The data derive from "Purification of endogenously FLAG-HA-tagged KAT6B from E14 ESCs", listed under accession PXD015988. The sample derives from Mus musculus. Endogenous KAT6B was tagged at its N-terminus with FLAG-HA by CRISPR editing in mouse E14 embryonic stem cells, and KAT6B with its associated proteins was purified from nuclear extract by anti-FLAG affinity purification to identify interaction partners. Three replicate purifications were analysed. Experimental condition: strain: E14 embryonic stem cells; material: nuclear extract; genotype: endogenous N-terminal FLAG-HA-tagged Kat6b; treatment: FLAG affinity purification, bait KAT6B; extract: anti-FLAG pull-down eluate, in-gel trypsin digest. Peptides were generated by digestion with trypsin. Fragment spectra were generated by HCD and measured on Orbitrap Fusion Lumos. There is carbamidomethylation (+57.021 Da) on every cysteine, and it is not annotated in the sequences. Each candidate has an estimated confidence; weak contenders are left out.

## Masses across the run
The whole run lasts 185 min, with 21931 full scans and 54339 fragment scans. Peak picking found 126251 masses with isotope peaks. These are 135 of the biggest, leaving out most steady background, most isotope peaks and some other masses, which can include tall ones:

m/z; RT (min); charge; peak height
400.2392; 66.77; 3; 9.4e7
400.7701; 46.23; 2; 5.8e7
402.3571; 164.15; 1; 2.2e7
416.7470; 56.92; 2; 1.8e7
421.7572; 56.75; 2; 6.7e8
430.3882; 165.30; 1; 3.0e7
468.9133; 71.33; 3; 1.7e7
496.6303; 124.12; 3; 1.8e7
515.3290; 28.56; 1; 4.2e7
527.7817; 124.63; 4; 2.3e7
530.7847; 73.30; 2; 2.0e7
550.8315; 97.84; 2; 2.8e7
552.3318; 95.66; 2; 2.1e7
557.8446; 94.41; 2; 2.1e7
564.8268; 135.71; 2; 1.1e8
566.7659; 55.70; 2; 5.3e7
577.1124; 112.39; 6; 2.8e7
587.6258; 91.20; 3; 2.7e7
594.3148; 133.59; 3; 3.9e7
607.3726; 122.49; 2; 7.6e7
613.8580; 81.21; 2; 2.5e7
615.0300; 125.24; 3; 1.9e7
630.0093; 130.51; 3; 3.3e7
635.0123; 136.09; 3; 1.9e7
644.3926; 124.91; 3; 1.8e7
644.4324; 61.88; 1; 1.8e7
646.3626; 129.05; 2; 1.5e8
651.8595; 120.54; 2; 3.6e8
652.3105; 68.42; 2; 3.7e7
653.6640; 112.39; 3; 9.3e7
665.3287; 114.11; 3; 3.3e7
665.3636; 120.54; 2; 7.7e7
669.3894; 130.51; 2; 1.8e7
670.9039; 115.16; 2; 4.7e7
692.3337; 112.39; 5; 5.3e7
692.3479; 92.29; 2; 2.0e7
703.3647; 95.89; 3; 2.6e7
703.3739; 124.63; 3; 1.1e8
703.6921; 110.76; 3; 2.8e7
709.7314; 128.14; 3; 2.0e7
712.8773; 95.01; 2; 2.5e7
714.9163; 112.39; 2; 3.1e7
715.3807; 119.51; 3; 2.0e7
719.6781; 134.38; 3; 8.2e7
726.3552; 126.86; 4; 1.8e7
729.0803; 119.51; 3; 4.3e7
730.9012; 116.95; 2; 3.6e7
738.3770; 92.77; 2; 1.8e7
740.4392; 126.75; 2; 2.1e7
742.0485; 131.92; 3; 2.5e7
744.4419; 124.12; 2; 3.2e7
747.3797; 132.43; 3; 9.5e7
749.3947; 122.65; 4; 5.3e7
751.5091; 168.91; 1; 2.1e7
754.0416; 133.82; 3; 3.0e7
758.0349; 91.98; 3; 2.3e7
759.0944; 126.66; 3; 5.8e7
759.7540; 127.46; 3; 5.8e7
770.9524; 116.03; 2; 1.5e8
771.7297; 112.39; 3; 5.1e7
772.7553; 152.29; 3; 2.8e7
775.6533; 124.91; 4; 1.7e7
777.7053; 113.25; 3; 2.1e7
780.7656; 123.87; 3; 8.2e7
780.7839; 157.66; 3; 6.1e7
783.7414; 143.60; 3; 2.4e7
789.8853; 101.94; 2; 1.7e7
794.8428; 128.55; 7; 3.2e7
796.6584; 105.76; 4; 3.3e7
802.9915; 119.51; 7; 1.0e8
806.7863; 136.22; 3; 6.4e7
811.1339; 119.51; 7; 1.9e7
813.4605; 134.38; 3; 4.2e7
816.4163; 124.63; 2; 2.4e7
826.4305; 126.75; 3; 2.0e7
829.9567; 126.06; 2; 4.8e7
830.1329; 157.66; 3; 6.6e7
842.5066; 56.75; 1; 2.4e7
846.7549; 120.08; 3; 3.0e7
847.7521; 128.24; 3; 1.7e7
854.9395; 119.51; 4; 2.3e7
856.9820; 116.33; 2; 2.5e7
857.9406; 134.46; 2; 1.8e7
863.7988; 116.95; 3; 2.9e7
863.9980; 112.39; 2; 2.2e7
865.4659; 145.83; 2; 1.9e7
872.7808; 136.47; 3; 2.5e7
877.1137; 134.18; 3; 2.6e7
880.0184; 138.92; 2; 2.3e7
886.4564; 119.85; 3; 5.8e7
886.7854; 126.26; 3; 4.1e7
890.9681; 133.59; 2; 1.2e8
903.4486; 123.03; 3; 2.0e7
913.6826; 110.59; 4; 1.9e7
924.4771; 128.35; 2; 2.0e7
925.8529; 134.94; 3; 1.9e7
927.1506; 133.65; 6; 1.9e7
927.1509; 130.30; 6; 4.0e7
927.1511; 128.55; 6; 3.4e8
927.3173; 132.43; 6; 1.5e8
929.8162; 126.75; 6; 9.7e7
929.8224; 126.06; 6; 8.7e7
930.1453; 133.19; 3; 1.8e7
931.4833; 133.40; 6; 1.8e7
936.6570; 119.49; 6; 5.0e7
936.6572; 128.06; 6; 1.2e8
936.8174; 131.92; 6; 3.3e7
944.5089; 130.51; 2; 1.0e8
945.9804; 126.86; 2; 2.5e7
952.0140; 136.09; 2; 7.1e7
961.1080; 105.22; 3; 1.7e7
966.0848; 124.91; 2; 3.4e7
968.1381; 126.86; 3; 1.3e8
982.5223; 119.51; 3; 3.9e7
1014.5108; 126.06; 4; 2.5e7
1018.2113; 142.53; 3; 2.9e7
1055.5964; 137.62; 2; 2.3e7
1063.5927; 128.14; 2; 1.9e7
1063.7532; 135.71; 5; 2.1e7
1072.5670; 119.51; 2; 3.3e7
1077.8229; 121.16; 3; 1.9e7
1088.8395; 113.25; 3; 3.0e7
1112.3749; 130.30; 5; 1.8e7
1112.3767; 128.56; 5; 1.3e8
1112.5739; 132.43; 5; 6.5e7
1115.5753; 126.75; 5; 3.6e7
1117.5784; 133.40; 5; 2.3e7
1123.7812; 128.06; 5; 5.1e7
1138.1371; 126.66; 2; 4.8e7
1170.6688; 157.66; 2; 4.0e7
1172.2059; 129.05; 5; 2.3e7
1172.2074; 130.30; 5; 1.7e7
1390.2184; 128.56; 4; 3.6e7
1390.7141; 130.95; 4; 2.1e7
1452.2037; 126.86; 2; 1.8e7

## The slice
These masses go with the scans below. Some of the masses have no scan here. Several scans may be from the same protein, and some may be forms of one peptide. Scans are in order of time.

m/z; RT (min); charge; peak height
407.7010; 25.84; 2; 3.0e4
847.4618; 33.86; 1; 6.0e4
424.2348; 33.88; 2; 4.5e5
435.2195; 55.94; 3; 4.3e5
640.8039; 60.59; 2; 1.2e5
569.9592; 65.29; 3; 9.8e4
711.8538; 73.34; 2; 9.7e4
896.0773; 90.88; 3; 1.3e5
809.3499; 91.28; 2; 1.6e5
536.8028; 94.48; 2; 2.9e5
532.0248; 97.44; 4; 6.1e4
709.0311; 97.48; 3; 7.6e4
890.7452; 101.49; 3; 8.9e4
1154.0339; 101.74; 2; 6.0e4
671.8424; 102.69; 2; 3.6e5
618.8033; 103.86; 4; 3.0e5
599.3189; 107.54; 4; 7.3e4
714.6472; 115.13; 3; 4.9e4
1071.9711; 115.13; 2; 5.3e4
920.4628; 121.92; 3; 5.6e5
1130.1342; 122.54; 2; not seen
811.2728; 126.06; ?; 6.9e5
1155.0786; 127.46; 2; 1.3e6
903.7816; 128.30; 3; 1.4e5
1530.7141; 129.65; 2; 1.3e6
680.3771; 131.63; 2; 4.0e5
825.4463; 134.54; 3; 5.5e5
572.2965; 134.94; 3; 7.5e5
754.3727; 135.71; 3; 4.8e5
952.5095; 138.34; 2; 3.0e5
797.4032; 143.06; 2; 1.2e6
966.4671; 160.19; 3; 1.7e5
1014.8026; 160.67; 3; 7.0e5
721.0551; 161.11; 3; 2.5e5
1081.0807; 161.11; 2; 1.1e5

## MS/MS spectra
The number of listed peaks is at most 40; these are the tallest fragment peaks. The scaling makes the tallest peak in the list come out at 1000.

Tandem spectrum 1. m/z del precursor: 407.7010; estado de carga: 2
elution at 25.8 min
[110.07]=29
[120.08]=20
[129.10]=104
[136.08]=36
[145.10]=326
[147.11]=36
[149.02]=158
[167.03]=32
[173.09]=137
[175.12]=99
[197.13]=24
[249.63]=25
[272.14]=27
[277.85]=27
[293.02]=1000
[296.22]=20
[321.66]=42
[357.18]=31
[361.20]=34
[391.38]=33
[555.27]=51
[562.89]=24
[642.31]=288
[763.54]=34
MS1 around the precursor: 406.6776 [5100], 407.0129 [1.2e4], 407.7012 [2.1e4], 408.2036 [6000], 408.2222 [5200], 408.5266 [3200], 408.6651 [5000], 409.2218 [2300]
What each peak is: y1 (175.12); y2 (361.20); y4 (555.27); y5 (642.31); y5(2+) (321.66); y6(2+) (357.18); b2 (173.09); a2 (145.10); immonium H (110.07)
What it could be:
1) TASGHWR (prob. 0.99)

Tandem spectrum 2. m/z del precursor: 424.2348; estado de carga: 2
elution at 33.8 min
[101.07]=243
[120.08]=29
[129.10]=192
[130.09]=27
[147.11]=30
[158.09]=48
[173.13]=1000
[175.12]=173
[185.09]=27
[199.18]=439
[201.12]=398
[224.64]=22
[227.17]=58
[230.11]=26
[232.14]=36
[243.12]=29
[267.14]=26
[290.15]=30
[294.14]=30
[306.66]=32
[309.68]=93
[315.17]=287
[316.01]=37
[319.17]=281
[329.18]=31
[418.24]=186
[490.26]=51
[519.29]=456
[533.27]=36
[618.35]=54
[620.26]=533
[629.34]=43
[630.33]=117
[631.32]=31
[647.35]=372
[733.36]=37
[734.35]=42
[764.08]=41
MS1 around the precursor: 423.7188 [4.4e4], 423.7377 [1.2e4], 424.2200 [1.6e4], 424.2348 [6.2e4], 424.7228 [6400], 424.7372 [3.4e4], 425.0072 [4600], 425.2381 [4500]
What each peak is: y1 (175.12); y2 (232.14); y3 (319.17); y4 (418.24); y5 (519.29); y6 (647.35); b2 (201.12); b3 (329.18); y1-17 (158.09); y6-18 (629.34); y6-18(2+) (315.17); a2 (173.13); internal QT (230.11); immonium Q (101.07)
What it could be:
1) SLQTVSGR (prob. 0.99)

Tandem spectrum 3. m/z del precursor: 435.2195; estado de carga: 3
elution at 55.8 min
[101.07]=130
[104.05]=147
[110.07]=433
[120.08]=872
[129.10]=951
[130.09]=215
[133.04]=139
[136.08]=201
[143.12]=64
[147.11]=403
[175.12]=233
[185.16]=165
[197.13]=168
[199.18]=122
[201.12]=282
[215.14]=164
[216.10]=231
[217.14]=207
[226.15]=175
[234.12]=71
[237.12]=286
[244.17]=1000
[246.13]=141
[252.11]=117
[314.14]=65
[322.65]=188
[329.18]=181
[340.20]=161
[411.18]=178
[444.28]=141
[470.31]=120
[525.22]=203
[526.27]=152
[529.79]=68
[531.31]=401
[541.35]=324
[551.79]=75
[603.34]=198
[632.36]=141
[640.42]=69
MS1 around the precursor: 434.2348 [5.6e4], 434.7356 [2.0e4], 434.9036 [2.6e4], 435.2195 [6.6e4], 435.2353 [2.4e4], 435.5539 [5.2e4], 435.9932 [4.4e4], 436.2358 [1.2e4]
What each peak is: y1 (147.11); y2 (244.17); y4 (444.28); y5 (531.31); y6 (632.36); b3 (411.18); b4 (525.22); y1-18 (129.10); y1-17 (130.09); y2-18 (226.15); a1 (133.04); a2 (246.13); internal SL (201.12); internal HN (252.11); immonium H (110.07); immonium F (120.08)
What it could be:
1) CLHNFTSSLPK (prob. 0.99)

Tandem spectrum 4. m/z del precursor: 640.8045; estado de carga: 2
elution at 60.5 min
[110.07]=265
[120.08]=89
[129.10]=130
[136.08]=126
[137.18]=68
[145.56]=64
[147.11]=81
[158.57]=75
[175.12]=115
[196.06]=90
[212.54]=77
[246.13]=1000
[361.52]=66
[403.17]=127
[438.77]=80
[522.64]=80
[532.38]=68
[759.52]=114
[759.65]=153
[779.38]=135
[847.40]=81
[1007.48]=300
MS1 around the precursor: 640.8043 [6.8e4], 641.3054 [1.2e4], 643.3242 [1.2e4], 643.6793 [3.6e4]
What each peak is: y1 (147.11); y7 (779.38); y9 (1007.48); b3 (403.17); y1-18 (129.10); a2 (246.13)
What it could be:
1) CIEVLDSSTEK (prob. 0.90)

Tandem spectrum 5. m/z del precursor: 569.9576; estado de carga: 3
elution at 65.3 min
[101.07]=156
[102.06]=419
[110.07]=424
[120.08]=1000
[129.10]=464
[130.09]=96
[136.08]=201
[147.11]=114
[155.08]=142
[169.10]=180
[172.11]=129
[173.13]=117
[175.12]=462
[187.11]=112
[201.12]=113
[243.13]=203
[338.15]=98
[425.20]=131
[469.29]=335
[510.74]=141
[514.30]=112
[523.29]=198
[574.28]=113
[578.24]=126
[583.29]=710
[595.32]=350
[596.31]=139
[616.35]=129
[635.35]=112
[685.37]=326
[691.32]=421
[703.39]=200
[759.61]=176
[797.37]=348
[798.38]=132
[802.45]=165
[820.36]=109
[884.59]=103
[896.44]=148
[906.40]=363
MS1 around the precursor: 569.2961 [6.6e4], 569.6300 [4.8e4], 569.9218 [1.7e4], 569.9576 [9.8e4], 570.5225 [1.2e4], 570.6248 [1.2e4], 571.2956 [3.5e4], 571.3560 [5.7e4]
What each peak is: y1 (175.12); y5 (691.32); y7 (906.40); b4 (469.29); b5 (616.35); b6 (703.39); b7 (802.45); b2-17(2+) (120.08); b6-18 (685.37); immonium Q (101.07); immonium E (102.06)
What it could be:
1) RVNVFSVSQCENIR (prob. 0.90)

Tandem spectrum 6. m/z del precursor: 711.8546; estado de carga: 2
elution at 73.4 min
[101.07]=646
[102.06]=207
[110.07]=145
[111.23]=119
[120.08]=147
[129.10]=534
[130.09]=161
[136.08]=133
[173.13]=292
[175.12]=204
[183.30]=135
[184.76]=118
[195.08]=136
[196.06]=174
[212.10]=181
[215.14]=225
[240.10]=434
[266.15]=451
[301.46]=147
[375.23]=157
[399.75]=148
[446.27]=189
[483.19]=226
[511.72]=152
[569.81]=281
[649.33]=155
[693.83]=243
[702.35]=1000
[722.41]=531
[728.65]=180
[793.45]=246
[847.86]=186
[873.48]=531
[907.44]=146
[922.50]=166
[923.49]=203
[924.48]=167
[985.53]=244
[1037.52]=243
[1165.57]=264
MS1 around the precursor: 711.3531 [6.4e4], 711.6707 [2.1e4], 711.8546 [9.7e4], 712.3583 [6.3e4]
What each peak is: y1 (175.12); y3 (375.23); y4 (446.27); y6 (722.41); y7 (793.45); y8 (922.50); y9 (1037.52); y10 (1165.57); b2-17 (240.10); a1 (101.07); precursor-18(2+) (702.35); immonium E (102.06); immonium Y (136.08); y8 M+1 (923.49)
What it could be:
1) QQQDEAYLASLR as its M+1 isotope (prob. 0.90)

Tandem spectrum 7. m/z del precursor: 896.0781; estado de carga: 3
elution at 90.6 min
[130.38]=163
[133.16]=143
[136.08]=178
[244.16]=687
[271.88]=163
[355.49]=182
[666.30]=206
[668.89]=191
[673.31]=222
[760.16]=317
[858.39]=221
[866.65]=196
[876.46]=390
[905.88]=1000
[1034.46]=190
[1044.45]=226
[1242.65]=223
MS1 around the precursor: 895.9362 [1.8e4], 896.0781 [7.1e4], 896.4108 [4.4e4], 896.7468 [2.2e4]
What each peak is: y2 (244.16); y6 (673.31); y8 (858.39); y10 (1044.45); y17(2+) (905.88); b5 (666.30); immonium Y (136.08)
What it could be:
1) LLEYM[Oxidation]PLPPEEAENGENAGNEEPK (prob. 0.90)

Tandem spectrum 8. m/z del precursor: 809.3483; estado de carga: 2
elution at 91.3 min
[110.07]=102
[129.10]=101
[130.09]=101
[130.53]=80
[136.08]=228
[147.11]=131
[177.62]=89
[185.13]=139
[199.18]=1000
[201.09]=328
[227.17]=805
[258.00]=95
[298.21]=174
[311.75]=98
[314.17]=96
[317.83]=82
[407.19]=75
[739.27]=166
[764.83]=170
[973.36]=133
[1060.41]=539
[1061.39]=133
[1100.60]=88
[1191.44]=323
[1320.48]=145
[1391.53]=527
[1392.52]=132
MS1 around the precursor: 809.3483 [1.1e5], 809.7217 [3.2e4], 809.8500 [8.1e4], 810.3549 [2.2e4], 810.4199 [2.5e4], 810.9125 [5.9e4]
What each peak is: y1 (147.11); y3 (407.19); y6 (739.27); y8 (973.36); y9 (1060.41); y10 (1191.44); y11 (1320.48); y12 (1391.53); b2 (227.17); b3 (298.21); y1-18 (129.10); y1-17 (130.09); a2 (199.18); internal LA (185.13); internal AE (201.09); internal LAE (314.17)
What it could be:
1) LLAEMSSFCGDMEK (prob. 0.99)

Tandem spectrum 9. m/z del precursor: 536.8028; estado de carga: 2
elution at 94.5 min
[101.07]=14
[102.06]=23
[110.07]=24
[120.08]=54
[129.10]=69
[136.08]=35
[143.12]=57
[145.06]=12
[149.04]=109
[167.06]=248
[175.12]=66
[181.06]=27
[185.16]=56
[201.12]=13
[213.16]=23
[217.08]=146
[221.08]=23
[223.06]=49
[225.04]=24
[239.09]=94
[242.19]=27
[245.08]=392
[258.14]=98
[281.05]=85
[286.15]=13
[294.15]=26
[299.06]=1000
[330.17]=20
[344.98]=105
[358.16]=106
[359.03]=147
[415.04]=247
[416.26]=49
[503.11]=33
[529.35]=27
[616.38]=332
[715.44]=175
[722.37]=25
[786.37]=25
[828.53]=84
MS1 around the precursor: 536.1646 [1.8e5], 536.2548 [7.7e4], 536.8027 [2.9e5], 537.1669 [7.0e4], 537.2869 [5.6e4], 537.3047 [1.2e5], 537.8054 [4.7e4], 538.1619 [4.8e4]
What each peak is: y1 (175.12); y3 (416.26); y4 (529.35); y5 (616.38); y6 (715.44); y7 (828.53); b2 (245.08); b3 (358.16); y2-17 (286.15); a2 (217.08); a3 (330.17); immonium Q (101.07); immonium E (102.06)
What it could be:
1) DELVSILQR (prob. 0.99)

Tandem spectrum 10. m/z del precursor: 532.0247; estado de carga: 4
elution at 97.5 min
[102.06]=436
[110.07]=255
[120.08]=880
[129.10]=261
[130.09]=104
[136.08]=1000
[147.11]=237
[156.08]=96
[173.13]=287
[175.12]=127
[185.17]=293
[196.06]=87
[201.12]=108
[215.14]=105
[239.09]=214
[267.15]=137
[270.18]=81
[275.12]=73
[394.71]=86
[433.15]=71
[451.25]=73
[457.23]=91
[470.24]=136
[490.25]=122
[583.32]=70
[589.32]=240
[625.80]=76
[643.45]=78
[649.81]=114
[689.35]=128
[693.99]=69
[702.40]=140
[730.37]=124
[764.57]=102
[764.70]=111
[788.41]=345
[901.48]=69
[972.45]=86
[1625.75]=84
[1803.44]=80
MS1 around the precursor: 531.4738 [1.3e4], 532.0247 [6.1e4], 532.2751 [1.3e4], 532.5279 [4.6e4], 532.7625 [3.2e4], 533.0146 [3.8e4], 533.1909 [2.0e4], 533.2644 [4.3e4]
What each peak is: y1 (147.11); y4 (490.25); y5 (589.32); y6 (702.40); b2 (275.12); b7 (788.41); b7(2+) (394.71); b8(2+) (451.25); y1-18 (129.10); y1-17 (130.09); b4-18 (457.23); immonium E (102.06); immonium H (110.07); immonium Y (136.08)
What it could be:
1) HHISIAEIYETELVDVEK (prob. 0.90)

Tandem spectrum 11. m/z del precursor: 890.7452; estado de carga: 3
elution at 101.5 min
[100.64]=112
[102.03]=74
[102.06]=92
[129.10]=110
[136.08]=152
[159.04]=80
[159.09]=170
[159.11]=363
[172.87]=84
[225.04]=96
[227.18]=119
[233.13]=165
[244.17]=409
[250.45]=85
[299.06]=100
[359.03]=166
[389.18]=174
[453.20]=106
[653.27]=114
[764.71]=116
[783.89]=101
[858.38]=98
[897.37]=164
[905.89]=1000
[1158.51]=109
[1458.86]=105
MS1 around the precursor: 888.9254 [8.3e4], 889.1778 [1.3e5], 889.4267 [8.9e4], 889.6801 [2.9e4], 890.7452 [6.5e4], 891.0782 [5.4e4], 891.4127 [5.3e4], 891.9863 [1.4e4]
Compared with scan 7, the neutral mass is about 16.00 Da lighter. Recurring here: scan 7's y2, y8 and y17(2+).
What each peak is: y2 (244.17); y8 (858.38); y11 (1158.51); y17(2+) (905.89); b2 (227.18); y1-18 (129.10); y17-17(2+) (897.37); internal PPEE (453.20); internal PPEEAE (653.27); immonium E (102.06); immonium Y (136.08)
What it could be:
1) LLEYMPLPPEEAENGENAGNEEPK (prob. 0.60)

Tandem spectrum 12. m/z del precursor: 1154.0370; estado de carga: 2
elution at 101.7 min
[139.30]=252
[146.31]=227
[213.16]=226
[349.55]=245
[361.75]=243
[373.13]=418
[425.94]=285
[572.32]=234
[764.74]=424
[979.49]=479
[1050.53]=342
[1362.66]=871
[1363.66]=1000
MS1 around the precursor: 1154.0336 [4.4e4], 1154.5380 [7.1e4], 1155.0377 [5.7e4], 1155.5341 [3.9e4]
What each peak is: y8 (979.49); y9 (1050.53); y12 (1362.66); b3 (373.13); y12 M+1 (1363.66)
What it could be:
1) NEELEGCIPNTAPDICIAYK (prob. 0.60)

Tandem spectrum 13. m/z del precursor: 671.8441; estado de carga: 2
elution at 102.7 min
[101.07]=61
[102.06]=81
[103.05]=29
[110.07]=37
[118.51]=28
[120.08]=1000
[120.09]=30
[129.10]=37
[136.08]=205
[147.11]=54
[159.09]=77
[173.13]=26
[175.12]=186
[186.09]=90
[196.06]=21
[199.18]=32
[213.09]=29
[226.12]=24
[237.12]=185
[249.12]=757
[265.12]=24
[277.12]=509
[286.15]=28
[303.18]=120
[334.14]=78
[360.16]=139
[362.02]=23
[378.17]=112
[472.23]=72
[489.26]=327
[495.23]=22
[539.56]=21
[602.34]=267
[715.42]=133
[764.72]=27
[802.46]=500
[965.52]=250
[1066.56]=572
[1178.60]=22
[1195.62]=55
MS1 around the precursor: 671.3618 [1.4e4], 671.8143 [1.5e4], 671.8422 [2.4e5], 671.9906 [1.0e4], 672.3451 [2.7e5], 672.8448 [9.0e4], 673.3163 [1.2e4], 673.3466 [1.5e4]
What each peak is: y1 (175.12); y2 (303.18); y3 (489.26); y4 (602.34); y5 (715.42); y6 (802.46); y7 (965.52); y8 (1066.56); y9 (1195.62); b2 (277.12); b3 (378.17); y2-17 (286.15); y3-17 (472.23); b3-18 (360.16); a2 (249.12); internal TY-28 (237.12); internal TY (265.12); immonium Q (101.07); immonium E (102.06); immonium F (120.08); immonium Y (136.08); immonium W (159.09)
What it could be:
1) FETYSLLWQR (prob. 0.99)

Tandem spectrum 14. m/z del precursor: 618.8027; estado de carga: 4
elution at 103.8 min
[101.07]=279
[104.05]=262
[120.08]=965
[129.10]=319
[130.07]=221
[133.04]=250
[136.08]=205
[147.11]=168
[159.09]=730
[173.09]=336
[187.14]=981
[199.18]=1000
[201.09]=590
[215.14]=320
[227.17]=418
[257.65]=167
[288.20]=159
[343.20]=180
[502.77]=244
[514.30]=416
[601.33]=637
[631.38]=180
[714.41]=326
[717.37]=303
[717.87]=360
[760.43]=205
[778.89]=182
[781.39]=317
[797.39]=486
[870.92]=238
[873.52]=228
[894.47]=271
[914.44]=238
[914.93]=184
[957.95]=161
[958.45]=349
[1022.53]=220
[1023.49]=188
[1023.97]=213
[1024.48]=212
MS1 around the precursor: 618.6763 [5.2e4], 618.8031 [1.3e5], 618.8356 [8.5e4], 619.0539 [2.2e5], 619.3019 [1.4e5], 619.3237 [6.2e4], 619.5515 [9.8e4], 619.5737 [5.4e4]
What each peak is: y1 (147.11); y5 (631.38); y6 (760.43); y7 (873.52); y12(2+) (717.37); y13(2+) (797.39); y14(2+) (870.92); y15(2+) (914.44); y16(2+) (957.95); b2 (227.17); y1-18 (129.10); a2 (199.18); immonium M (104.05); immonium F (120.08); immonium C(cam) (133.04); y12(2+) M+1 (717.87); y16(2+) M+1 (958.45)
What it could be:
1) LLAEMSSFCGDMEKLETNLRK (prob. 0.99)

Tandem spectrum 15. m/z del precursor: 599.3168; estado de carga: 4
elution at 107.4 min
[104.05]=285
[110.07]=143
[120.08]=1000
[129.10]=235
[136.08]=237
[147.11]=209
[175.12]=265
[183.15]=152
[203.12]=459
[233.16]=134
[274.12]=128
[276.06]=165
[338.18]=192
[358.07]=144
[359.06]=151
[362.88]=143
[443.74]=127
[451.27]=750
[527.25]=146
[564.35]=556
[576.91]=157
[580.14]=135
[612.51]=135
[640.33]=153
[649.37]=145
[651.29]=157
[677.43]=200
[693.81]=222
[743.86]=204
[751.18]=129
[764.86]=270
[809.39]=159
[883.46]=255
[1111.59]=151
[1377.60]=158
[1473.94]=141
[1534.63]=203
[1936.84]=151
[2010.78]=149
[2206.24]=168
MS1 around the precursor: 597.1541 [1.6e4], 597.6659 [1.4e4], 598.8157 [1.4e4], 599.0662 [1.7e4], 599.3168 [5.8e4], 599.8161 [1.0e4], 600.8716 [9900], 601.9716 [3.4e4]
What each peak is: nothing assigned
What it could be: no confident match

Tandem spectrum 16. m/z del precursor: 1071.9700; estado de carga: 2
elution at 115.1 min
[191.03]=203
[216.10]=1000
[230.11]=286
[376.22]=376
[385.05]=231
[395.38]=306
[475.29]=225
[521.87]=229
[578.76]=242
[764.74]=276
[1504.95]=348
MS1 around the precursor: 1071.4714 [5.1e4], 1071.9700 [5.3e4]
What each peak is: y3 (376.22); y4 (475.29); b2 (216.10); internal TQ (230.11)
What it could be:
1) TNYSMDSLCSWYSAVTQK as its M+2 isotope (prob. 0.60)

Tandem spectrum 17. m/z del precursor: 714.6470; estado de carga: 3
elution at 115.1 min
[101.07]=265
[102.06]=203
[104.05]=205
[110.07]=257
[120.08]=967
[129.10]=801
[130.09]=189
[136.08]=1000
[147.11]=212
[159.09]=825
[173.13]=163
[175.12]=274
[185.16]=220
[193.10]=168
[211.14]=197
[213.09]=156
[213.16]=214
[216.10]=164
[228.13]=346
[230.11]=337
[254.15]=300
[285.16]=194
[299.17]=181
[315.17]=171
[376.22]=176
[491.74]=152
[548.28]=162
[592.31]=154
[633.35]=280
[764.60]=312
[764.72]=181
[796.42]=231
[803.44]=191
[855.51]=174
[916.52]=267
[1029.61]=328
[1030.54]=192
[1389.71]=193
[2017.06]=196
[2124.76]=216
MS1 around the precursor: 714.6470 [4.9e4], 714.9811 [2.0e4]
What each peak is: y1 (147.11); y3 (376.22); y6 (633.35); y7 (796.42); b2 (216.10); y1-18 (129.10); y1-17 (130.09); immonium Q (101.07); immonium M (104.05); immonium Y (136.08); immonium W (159.09)
What it could be:
1) TNYSMDSLCSWYSAVTQK as its M+1 isotope (prob. 0.90)

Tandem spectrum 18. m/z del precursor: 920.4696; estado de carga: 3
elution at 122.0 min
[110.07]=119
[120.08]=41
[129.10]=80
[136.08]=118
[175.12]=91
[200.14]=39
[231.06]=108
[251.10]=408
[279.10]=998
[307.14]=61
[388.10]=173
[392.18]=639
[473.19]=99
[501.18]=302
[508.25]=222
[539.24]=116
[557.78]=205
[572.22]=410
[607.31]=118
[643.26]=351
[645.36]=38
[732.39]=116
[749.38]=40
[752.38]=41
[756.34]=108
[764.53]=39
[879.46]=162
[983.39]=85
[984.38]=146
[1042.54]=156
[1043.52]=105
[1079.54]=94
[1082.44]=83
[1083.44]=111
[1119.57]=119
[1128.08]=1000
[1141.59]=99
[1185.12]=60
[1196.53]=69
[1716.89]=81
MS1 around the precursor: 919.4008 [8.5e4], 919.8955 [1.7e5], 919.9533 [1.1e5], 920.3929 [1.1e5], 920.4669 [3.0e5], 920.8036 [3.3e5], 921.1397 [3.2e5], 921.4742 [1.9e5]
What each peak is: y1 (175.12); y6 (645.36); y7 (732.39); y8 (879.46); y9 (1042.54); y10 (1141.59); y15 (1716.89); y19(2+) (1079.54); y20(2+) (1128.08); b2 (279.10); b3 (392.18); y20-17(2+) (1119.57); a2 (251.10); internal PPESQ (539.24); immonium H (110.07); immonium F (120.08); immonium Y (136.08)
What it could be:
1) DYLLPPESQPLHEVVYFSAANTLR (prob. 0.90)

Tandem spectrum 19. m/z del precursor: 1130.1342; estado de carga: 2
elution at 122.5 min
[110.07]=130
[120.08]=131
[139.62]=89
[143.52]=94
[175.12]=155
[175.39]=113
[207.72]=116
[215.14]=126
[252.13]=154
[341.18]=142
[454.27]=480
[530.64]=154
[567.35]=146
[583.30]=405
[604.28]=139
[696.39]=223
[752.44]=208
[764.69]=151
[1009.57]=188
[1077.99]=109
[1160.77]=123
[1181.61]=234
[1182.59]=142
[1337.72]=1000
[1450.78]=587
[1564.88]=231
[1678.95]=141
What each peak is: y1 (175.12); y6 (752.44); y10 (1181.61); y12 (1337.72); y13 (1450.78); b6 (583.30); b7 (696.39); a2 (215.14); internal PTAALI (567.35); immonium H (110.07)
What it could be:
1) EIPTAALILGVNVTDHDVILR (prob. 0.90)

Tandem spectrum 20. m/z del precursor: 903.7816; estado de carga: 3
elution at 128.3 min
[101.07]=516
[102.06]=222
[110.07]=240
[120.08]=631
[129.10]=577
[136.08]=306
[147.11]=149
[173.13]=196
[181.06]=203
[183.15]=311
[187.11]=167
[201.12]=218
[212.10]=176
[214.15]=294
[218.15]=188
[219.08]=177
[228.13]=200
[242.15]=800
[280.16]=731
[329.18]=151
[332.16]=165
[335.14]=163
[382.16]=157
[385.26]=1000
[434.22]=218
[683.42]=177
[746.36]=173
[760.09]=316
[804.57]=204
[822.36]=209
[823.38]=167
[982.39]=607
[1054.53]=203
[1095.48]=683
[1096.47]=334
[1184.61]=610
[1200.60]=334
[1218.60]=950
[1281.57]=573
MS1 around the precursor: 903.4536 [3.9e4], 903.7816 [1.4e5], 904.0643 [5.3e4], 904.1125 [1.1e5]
What each peak is: y1 (147.11); y2 (218.15); y4 (434.22); y7 (822.36); y8 (982.39); y9 (1095.48); y11 (1281.57); y13(2+) (746.36); b2 (201.12); b10 (1218.60); y1-18 (129.10); y3-18 (329.18); b10-18 (1200.60); a2 (173.13); internal SV (187.11); immonium Q (101.07); immonium E (102.06); immonium H (110.07); immonium F (120.08); immonium Y (136.08)
What it could be:
1) LSLLEHFYSQPLSVLCCDLSEAK (prob. 0.90)

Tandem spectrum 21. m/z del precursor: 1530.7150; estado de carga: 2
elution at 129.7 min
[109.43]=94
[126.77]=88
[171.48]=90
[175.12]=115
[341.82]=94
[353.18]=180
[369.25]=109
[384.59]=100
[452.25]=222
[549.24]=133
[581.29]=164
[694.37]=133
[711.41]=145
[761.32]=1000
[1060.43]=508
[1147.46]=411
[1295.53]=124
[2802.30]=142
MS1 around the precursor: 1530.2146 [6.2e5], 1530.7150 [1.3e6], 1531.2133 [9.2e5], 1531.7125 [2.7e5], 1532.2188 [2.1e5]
What each peak is: y1 (175.12); y4 (549.24); y6 (761.32); y9 (1060.43); y10 (1147.46); b6 (711.41); b3-17 (353.18); b4-17 (452.25); b5-17 (581.29); b6-17 (694.37)
What it could be:
1) QQLVELVAEQADLEQAFSPSDPDCVDR as its M+1 isotope (prob. 0.60)

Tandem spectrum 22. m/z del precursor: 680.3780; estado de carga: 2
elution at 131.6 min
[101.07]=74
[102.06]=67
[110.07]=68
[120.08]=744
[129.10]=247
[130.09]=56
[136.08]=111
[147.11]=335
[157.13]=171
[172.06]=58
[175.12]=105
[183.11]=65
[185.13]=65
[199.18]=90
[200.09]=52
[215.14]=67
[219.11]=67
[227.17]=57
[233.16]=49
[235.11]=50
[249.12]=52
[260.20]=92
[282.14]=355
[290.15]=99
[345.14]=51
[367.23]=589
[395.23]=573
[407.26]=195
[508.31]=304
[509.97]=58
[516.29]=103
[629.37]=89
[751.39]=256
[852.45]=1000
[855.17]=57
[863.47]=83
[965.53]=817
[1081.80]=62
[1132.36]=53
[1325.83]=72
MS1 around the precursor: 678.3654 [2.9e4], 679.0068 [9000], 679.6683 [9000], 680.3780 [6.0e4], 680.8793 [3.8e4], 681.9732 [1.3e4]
What each peak is: y1 (147.11); y2 (260.20); y3 (407.26); y6 (751.39); y8 (965.53); b3 (282.14); b4 (395.23); b5 (508.31); b8 (852.45); y1-18 (129.10); y1-17 (130.09); a2 (183.11); a4 (367.23); internal AL-28 (157.13); internal AL (185.13); internal LL-28 (199.18); internal LT (215.14); internal LL (227.17); internal TF (249.12); internal TNE (345.14); immonium Q (101.07); immonium E (102.06); immonium F (120.08)
What it could be:
1) [Gln->pyro-Glu]-QVALLTNETFLK (prob. 0.99)

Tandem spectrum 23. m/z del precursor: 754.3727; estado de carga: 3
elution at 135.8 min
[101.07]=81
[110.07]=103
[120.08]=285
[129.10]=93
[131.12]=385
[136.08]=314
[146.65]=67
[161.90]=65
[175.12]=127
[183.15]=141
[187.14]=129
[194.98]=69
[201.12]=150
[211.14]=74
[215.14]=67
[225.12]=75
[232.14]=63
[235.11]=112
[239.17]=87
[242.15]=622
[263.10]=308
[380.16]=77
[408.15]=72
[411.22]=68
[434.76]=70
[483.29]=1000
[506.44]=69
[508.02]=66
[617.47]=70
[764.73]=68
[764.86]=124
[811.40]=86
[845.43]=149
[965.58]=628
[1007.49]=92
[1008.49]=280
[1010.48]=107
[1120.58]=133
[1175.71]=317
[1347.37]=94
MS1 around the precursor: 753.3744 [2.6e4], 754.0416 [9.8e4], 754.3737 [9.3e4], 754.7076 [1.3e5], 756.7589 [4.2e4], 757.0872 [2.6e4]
What each peak is: y1 (175.12); y2 (232.14); y7 (845.43); y8 (1008.49); y16(2+) (1010.48); b2 (242.15); b2-17 (225.12); immonium Q (101.07); immonium H (110.07); immonium F (120.08); immonium Y (136.08)
What it could be:
1) LQFSYVECLLYSFHQ[Deamidated]LGR (prob. 0.75)

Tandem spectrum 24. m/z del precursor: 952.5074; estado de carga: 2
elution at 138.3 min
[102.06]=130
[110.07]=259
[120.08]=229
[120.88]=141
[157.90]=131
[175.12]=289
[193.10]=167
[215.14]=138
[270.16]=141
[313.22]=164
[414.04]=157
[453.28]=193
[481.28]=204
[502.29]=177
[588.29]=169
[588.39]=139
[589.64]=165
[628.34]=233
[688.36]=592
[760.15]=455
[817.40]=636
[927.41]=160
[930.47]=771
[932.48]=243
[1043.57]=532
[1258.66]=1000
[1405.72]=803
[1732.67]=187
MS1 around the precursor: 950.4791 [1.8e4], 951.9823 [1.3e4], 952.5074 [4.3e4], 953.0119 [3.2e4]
What each peak is: y1 (175.12); y4 (502.29); y6 (688.36); y7 (817.40); y8 (930.47); y9 (1043.57); y11 (1258.66); y12 (1405.72); b6-18 (481.28); b7-18 (628.34); internal TL (215.14); immonium E (102.06); immonium F (120.08)
What it could be:
1) GTLGGLFSQILQ[Deamidated]GEDIVR (prob. 0.90)

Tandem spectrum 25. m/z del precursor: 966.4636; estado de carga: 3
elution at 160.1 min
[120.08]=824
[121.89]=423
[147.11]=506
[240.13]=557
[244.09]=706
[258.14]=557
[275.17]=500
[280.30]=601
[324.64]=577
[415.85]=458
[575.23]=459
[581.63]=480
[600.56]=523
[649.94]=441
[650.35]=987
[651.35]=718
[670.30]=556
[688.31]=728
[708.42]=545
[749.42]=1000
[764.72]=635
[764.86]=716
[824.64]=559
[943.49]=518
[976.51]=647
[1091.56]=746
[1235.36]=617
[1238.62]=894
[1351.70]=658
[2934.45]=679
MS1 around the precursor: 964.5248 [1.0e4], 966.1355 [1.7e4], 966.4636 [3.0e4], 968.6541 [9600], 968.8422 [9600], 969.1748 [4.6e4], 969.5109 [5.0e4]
What each peak is: y1 (147.11); y2 (275.17); y5 (650.35); y6 (749.42); y9 (1091.56); y10 (1238.62); y11 (1351.70); b5 (575.23); b6 (688.31); y2-17 (258.14); b6-18 (670.30); internal EN (244.09); immonium F (120.08)
What it could be:
1) SETEQLQEELN[Deamidated]ENLFDNLVDFLQK as its M+1 isotope (prob. 0.40)
2) SETEQLQEELNEN[Deamidated]LFDNLVDFLQK as its M+1 isotope (prob. 0.30)
3) SETEQLQEELNENLFDNLVDFLQK as its M+2 isotope (prob. 0.15)
4) SETEQLQ[Deamidated]EELNENLFDNLVDFLQK as its M+1 isotope (prob. 0.05)
Either deamidation, or the instrument picked a heavier isotope.

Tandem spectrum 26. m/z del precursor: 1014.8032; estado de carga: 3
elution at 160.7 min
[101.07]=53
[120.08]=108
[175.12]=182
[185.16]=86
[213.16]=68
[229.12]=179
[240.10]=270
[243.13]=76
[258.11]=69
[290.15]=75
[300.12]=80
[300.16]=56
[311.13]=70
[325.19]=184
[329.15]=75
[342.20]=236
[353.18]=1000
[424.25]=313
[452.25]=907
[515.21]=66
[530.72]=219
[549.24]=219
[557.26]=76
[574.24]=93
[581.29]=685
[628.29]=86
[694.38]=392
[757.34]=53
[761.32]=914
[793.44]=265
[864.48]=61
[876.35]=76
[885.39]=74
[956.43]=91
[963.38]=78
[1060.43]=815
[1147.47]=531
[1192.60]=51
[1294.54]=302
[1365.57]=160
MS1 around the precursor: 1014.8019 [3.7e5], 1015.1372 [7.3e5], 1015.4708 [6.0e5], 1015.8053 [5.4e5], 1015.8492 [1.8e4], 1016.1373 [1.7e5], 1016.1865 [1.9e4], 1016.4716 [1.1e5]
What each peak is: y1 (175.12); y2 (290.15); y4 (549.24); y6 (761.32); y7 (876.35); y8 (963.38); y9 (1060.43); y9(2+) (530.72); y10 (1147.47); y10(2+) (574.24); y11 (1294.54); y12 (1365.57); b2 (240.10); b3 (353.18); b4 (452.25); b5 (581.29); b6 (694.38); b7 (793.44); b8 (864.48); a3 (325.19); a4 (424.25); internal LV-28 (185.16); internal LV (213.16); internal VE (229.12); internal EL (243.13); internal EQ (258.11); internal PSD (300.12); internal VAE (300.16); internal AEQ-18 (311.13); internal AEQ (329.15); internal LVE (342.20); immonium Q (101.07); immonium F (120.08)
What it could be:
1) [Gln->pyro-Glu]-QQLVELVAEQADLEQAFSPSDPDCVDR (prob. 0.99)

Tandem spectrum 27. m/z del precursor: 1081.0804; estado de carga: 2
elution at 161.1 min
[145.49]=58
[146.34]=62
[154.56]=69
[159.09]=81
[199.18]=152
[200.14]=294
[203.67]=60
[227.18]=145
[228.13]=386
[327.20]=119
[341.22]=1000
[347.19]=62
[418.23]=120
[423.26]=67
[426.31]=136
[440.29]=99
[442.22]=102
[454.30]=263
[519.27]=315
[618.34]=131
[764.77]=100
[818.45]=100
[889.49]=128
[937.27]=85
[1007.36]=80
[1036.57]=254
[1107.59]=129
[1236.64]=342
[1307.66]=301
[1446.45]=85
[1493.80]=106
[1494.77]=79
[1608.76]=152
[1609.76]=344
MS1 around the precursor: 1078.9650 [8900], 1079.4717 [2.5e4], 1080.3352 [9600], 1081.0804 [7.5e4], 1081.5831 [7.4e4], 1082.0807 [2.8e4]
What each peak is: y3 (347.19); y4 (418.23); y5 (519.27); y6 (618.34); y8 (818.45); y9 (889.49); y10 (1036.57); y11 (1107.59); y12 (1236.64); y13 (1307.66); y15 (1608.76); b2 (227.18); b3 (341.22); b4 (454.30); a2 (199.18); internal IN-28 (200.14); internal IN (228.13); internal NLV (327.20); internal INLV (440.29); internal NLVD (442.22); immonium W (159.09)
What it could be:
1) LINLVDWAEAFATVVTAAEK (prob. 0.99)

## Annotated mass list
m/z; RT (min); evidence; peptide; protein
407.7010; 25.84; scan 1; TASGHWR; Orc3
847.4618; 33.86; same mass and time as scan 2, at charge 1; SLQTVSGR; Api5
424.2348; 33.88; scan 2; SLQTVSGR; Api5
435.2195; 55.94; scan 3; CLHNFTSSLPK; Orc3
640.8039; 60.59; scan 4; CIEVLDSSTEK; Orc3
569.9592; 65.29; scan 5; RVNVFSVSQCENIR; Orc3
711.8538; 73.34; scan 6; QQQDEAYLASLR as its M+1 isotope; Faf2
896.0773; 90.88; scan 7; LLEYM[Oxidation]PLPPEEAENGENAGNEEPK; Api5
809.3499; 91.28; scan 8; LLAEMSSFCGDMEK; Api5
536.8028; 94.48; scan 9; DELVSILQR; Orc3
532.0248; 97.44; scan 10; HHISIAEIYETELVDVEK; Napa
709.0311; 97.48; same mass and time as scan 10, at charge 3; HHISIAEIYETELVDVEK; Napa
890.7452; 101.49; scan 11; LLEYMPLPPEEAENGENAGNEEPK (uncertain); Api5, if the peptide is right
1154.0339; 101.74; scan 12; NEELEGCIPNTAPDICIAYK (uncertain); Orc3, if the peptide is right
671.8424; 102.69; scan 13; FETYSLLWQR; Orc3
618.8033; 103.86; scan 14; LLAEMSSFCGDMEKLETNLRK; Api5
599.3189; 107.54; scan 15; not assigned; -
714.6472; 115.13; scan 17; TNYSMDSLCSWYSAVTQK as its M+1 isotope; Orc3
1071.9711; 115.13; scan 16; TNYSMDSLCSWYSAVTQK as its M+2 isotope (uncertain); Orc3, if the peptide is right
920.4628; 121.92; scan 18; DYLLPPESQPLHEVVYFSAANTLR; Orc3
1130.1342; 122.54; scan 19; EIPTAALILGVNVTDHDVILR; Orc3
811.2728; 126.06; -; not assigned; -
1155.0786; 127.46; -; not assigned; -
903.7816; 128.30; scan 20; LSLLEHFYSQPLSVLCCDLSEAK; Orc3
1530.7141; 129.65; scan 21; QQLVELVAEQADLEQAFSPSDPDCVDR as its M+1 isotope (uncertain); Api5, if the peptide is right
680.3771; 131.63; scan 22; [Gln->pyro-Glu]-QVALLTNETFLK; Orc3
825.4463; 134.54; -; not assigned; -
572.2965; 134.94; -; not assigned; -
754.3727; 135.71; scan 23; LQFSYVECLLYSFHQ[Deamidated]LGR (uncertain); Api5, if the peptide is right
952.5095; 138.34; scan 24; GTLGGLFSQILQ[Deamidated]GEDIVR; Api5
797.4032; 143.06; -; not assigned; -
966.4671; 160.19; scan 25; SETEQLQEELN[Deamidated]ENLFDNLVDFLQK as its M+1 isotope (uncertain); Orc3
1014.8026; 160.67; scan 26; [Gln->pyro-Glu]-QQLVELVAEQADLEQAFSPSDPDCVDR; Api5
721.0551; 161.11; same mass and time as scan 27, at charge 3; LINLVDWAEAFATVVTAAEK; Orc3
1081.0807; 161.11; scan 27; LINLVDWAEAFATVVTAAEK; Orc3

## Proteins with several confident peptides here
- Scans 1, 3, 4, 5, 9, 13, 17, 18, 19, 20, 22, 25 and 27: 13 peptides of Origin recognition complex subunit 3 (Orc3, Q9JK30). These scans cover residues 51-60, 63-86, 106-126, 183-200, 211-217, 336-358, 360-373, 390-401, 424-434, 472-491, 572-595 and 646-665 of its 715 residues. Scans 12 and 16 may belong here too.
- Scans 2, 7, 8, 14, 24 and 26: 6 peptides of Apoptosis inhibitor 5 (Api5, O35841). These scans cover residues 131-148, 203-237, 289-309 and 314-337 of its 504 residues. Scans 11, 21 and 23 may belong here too.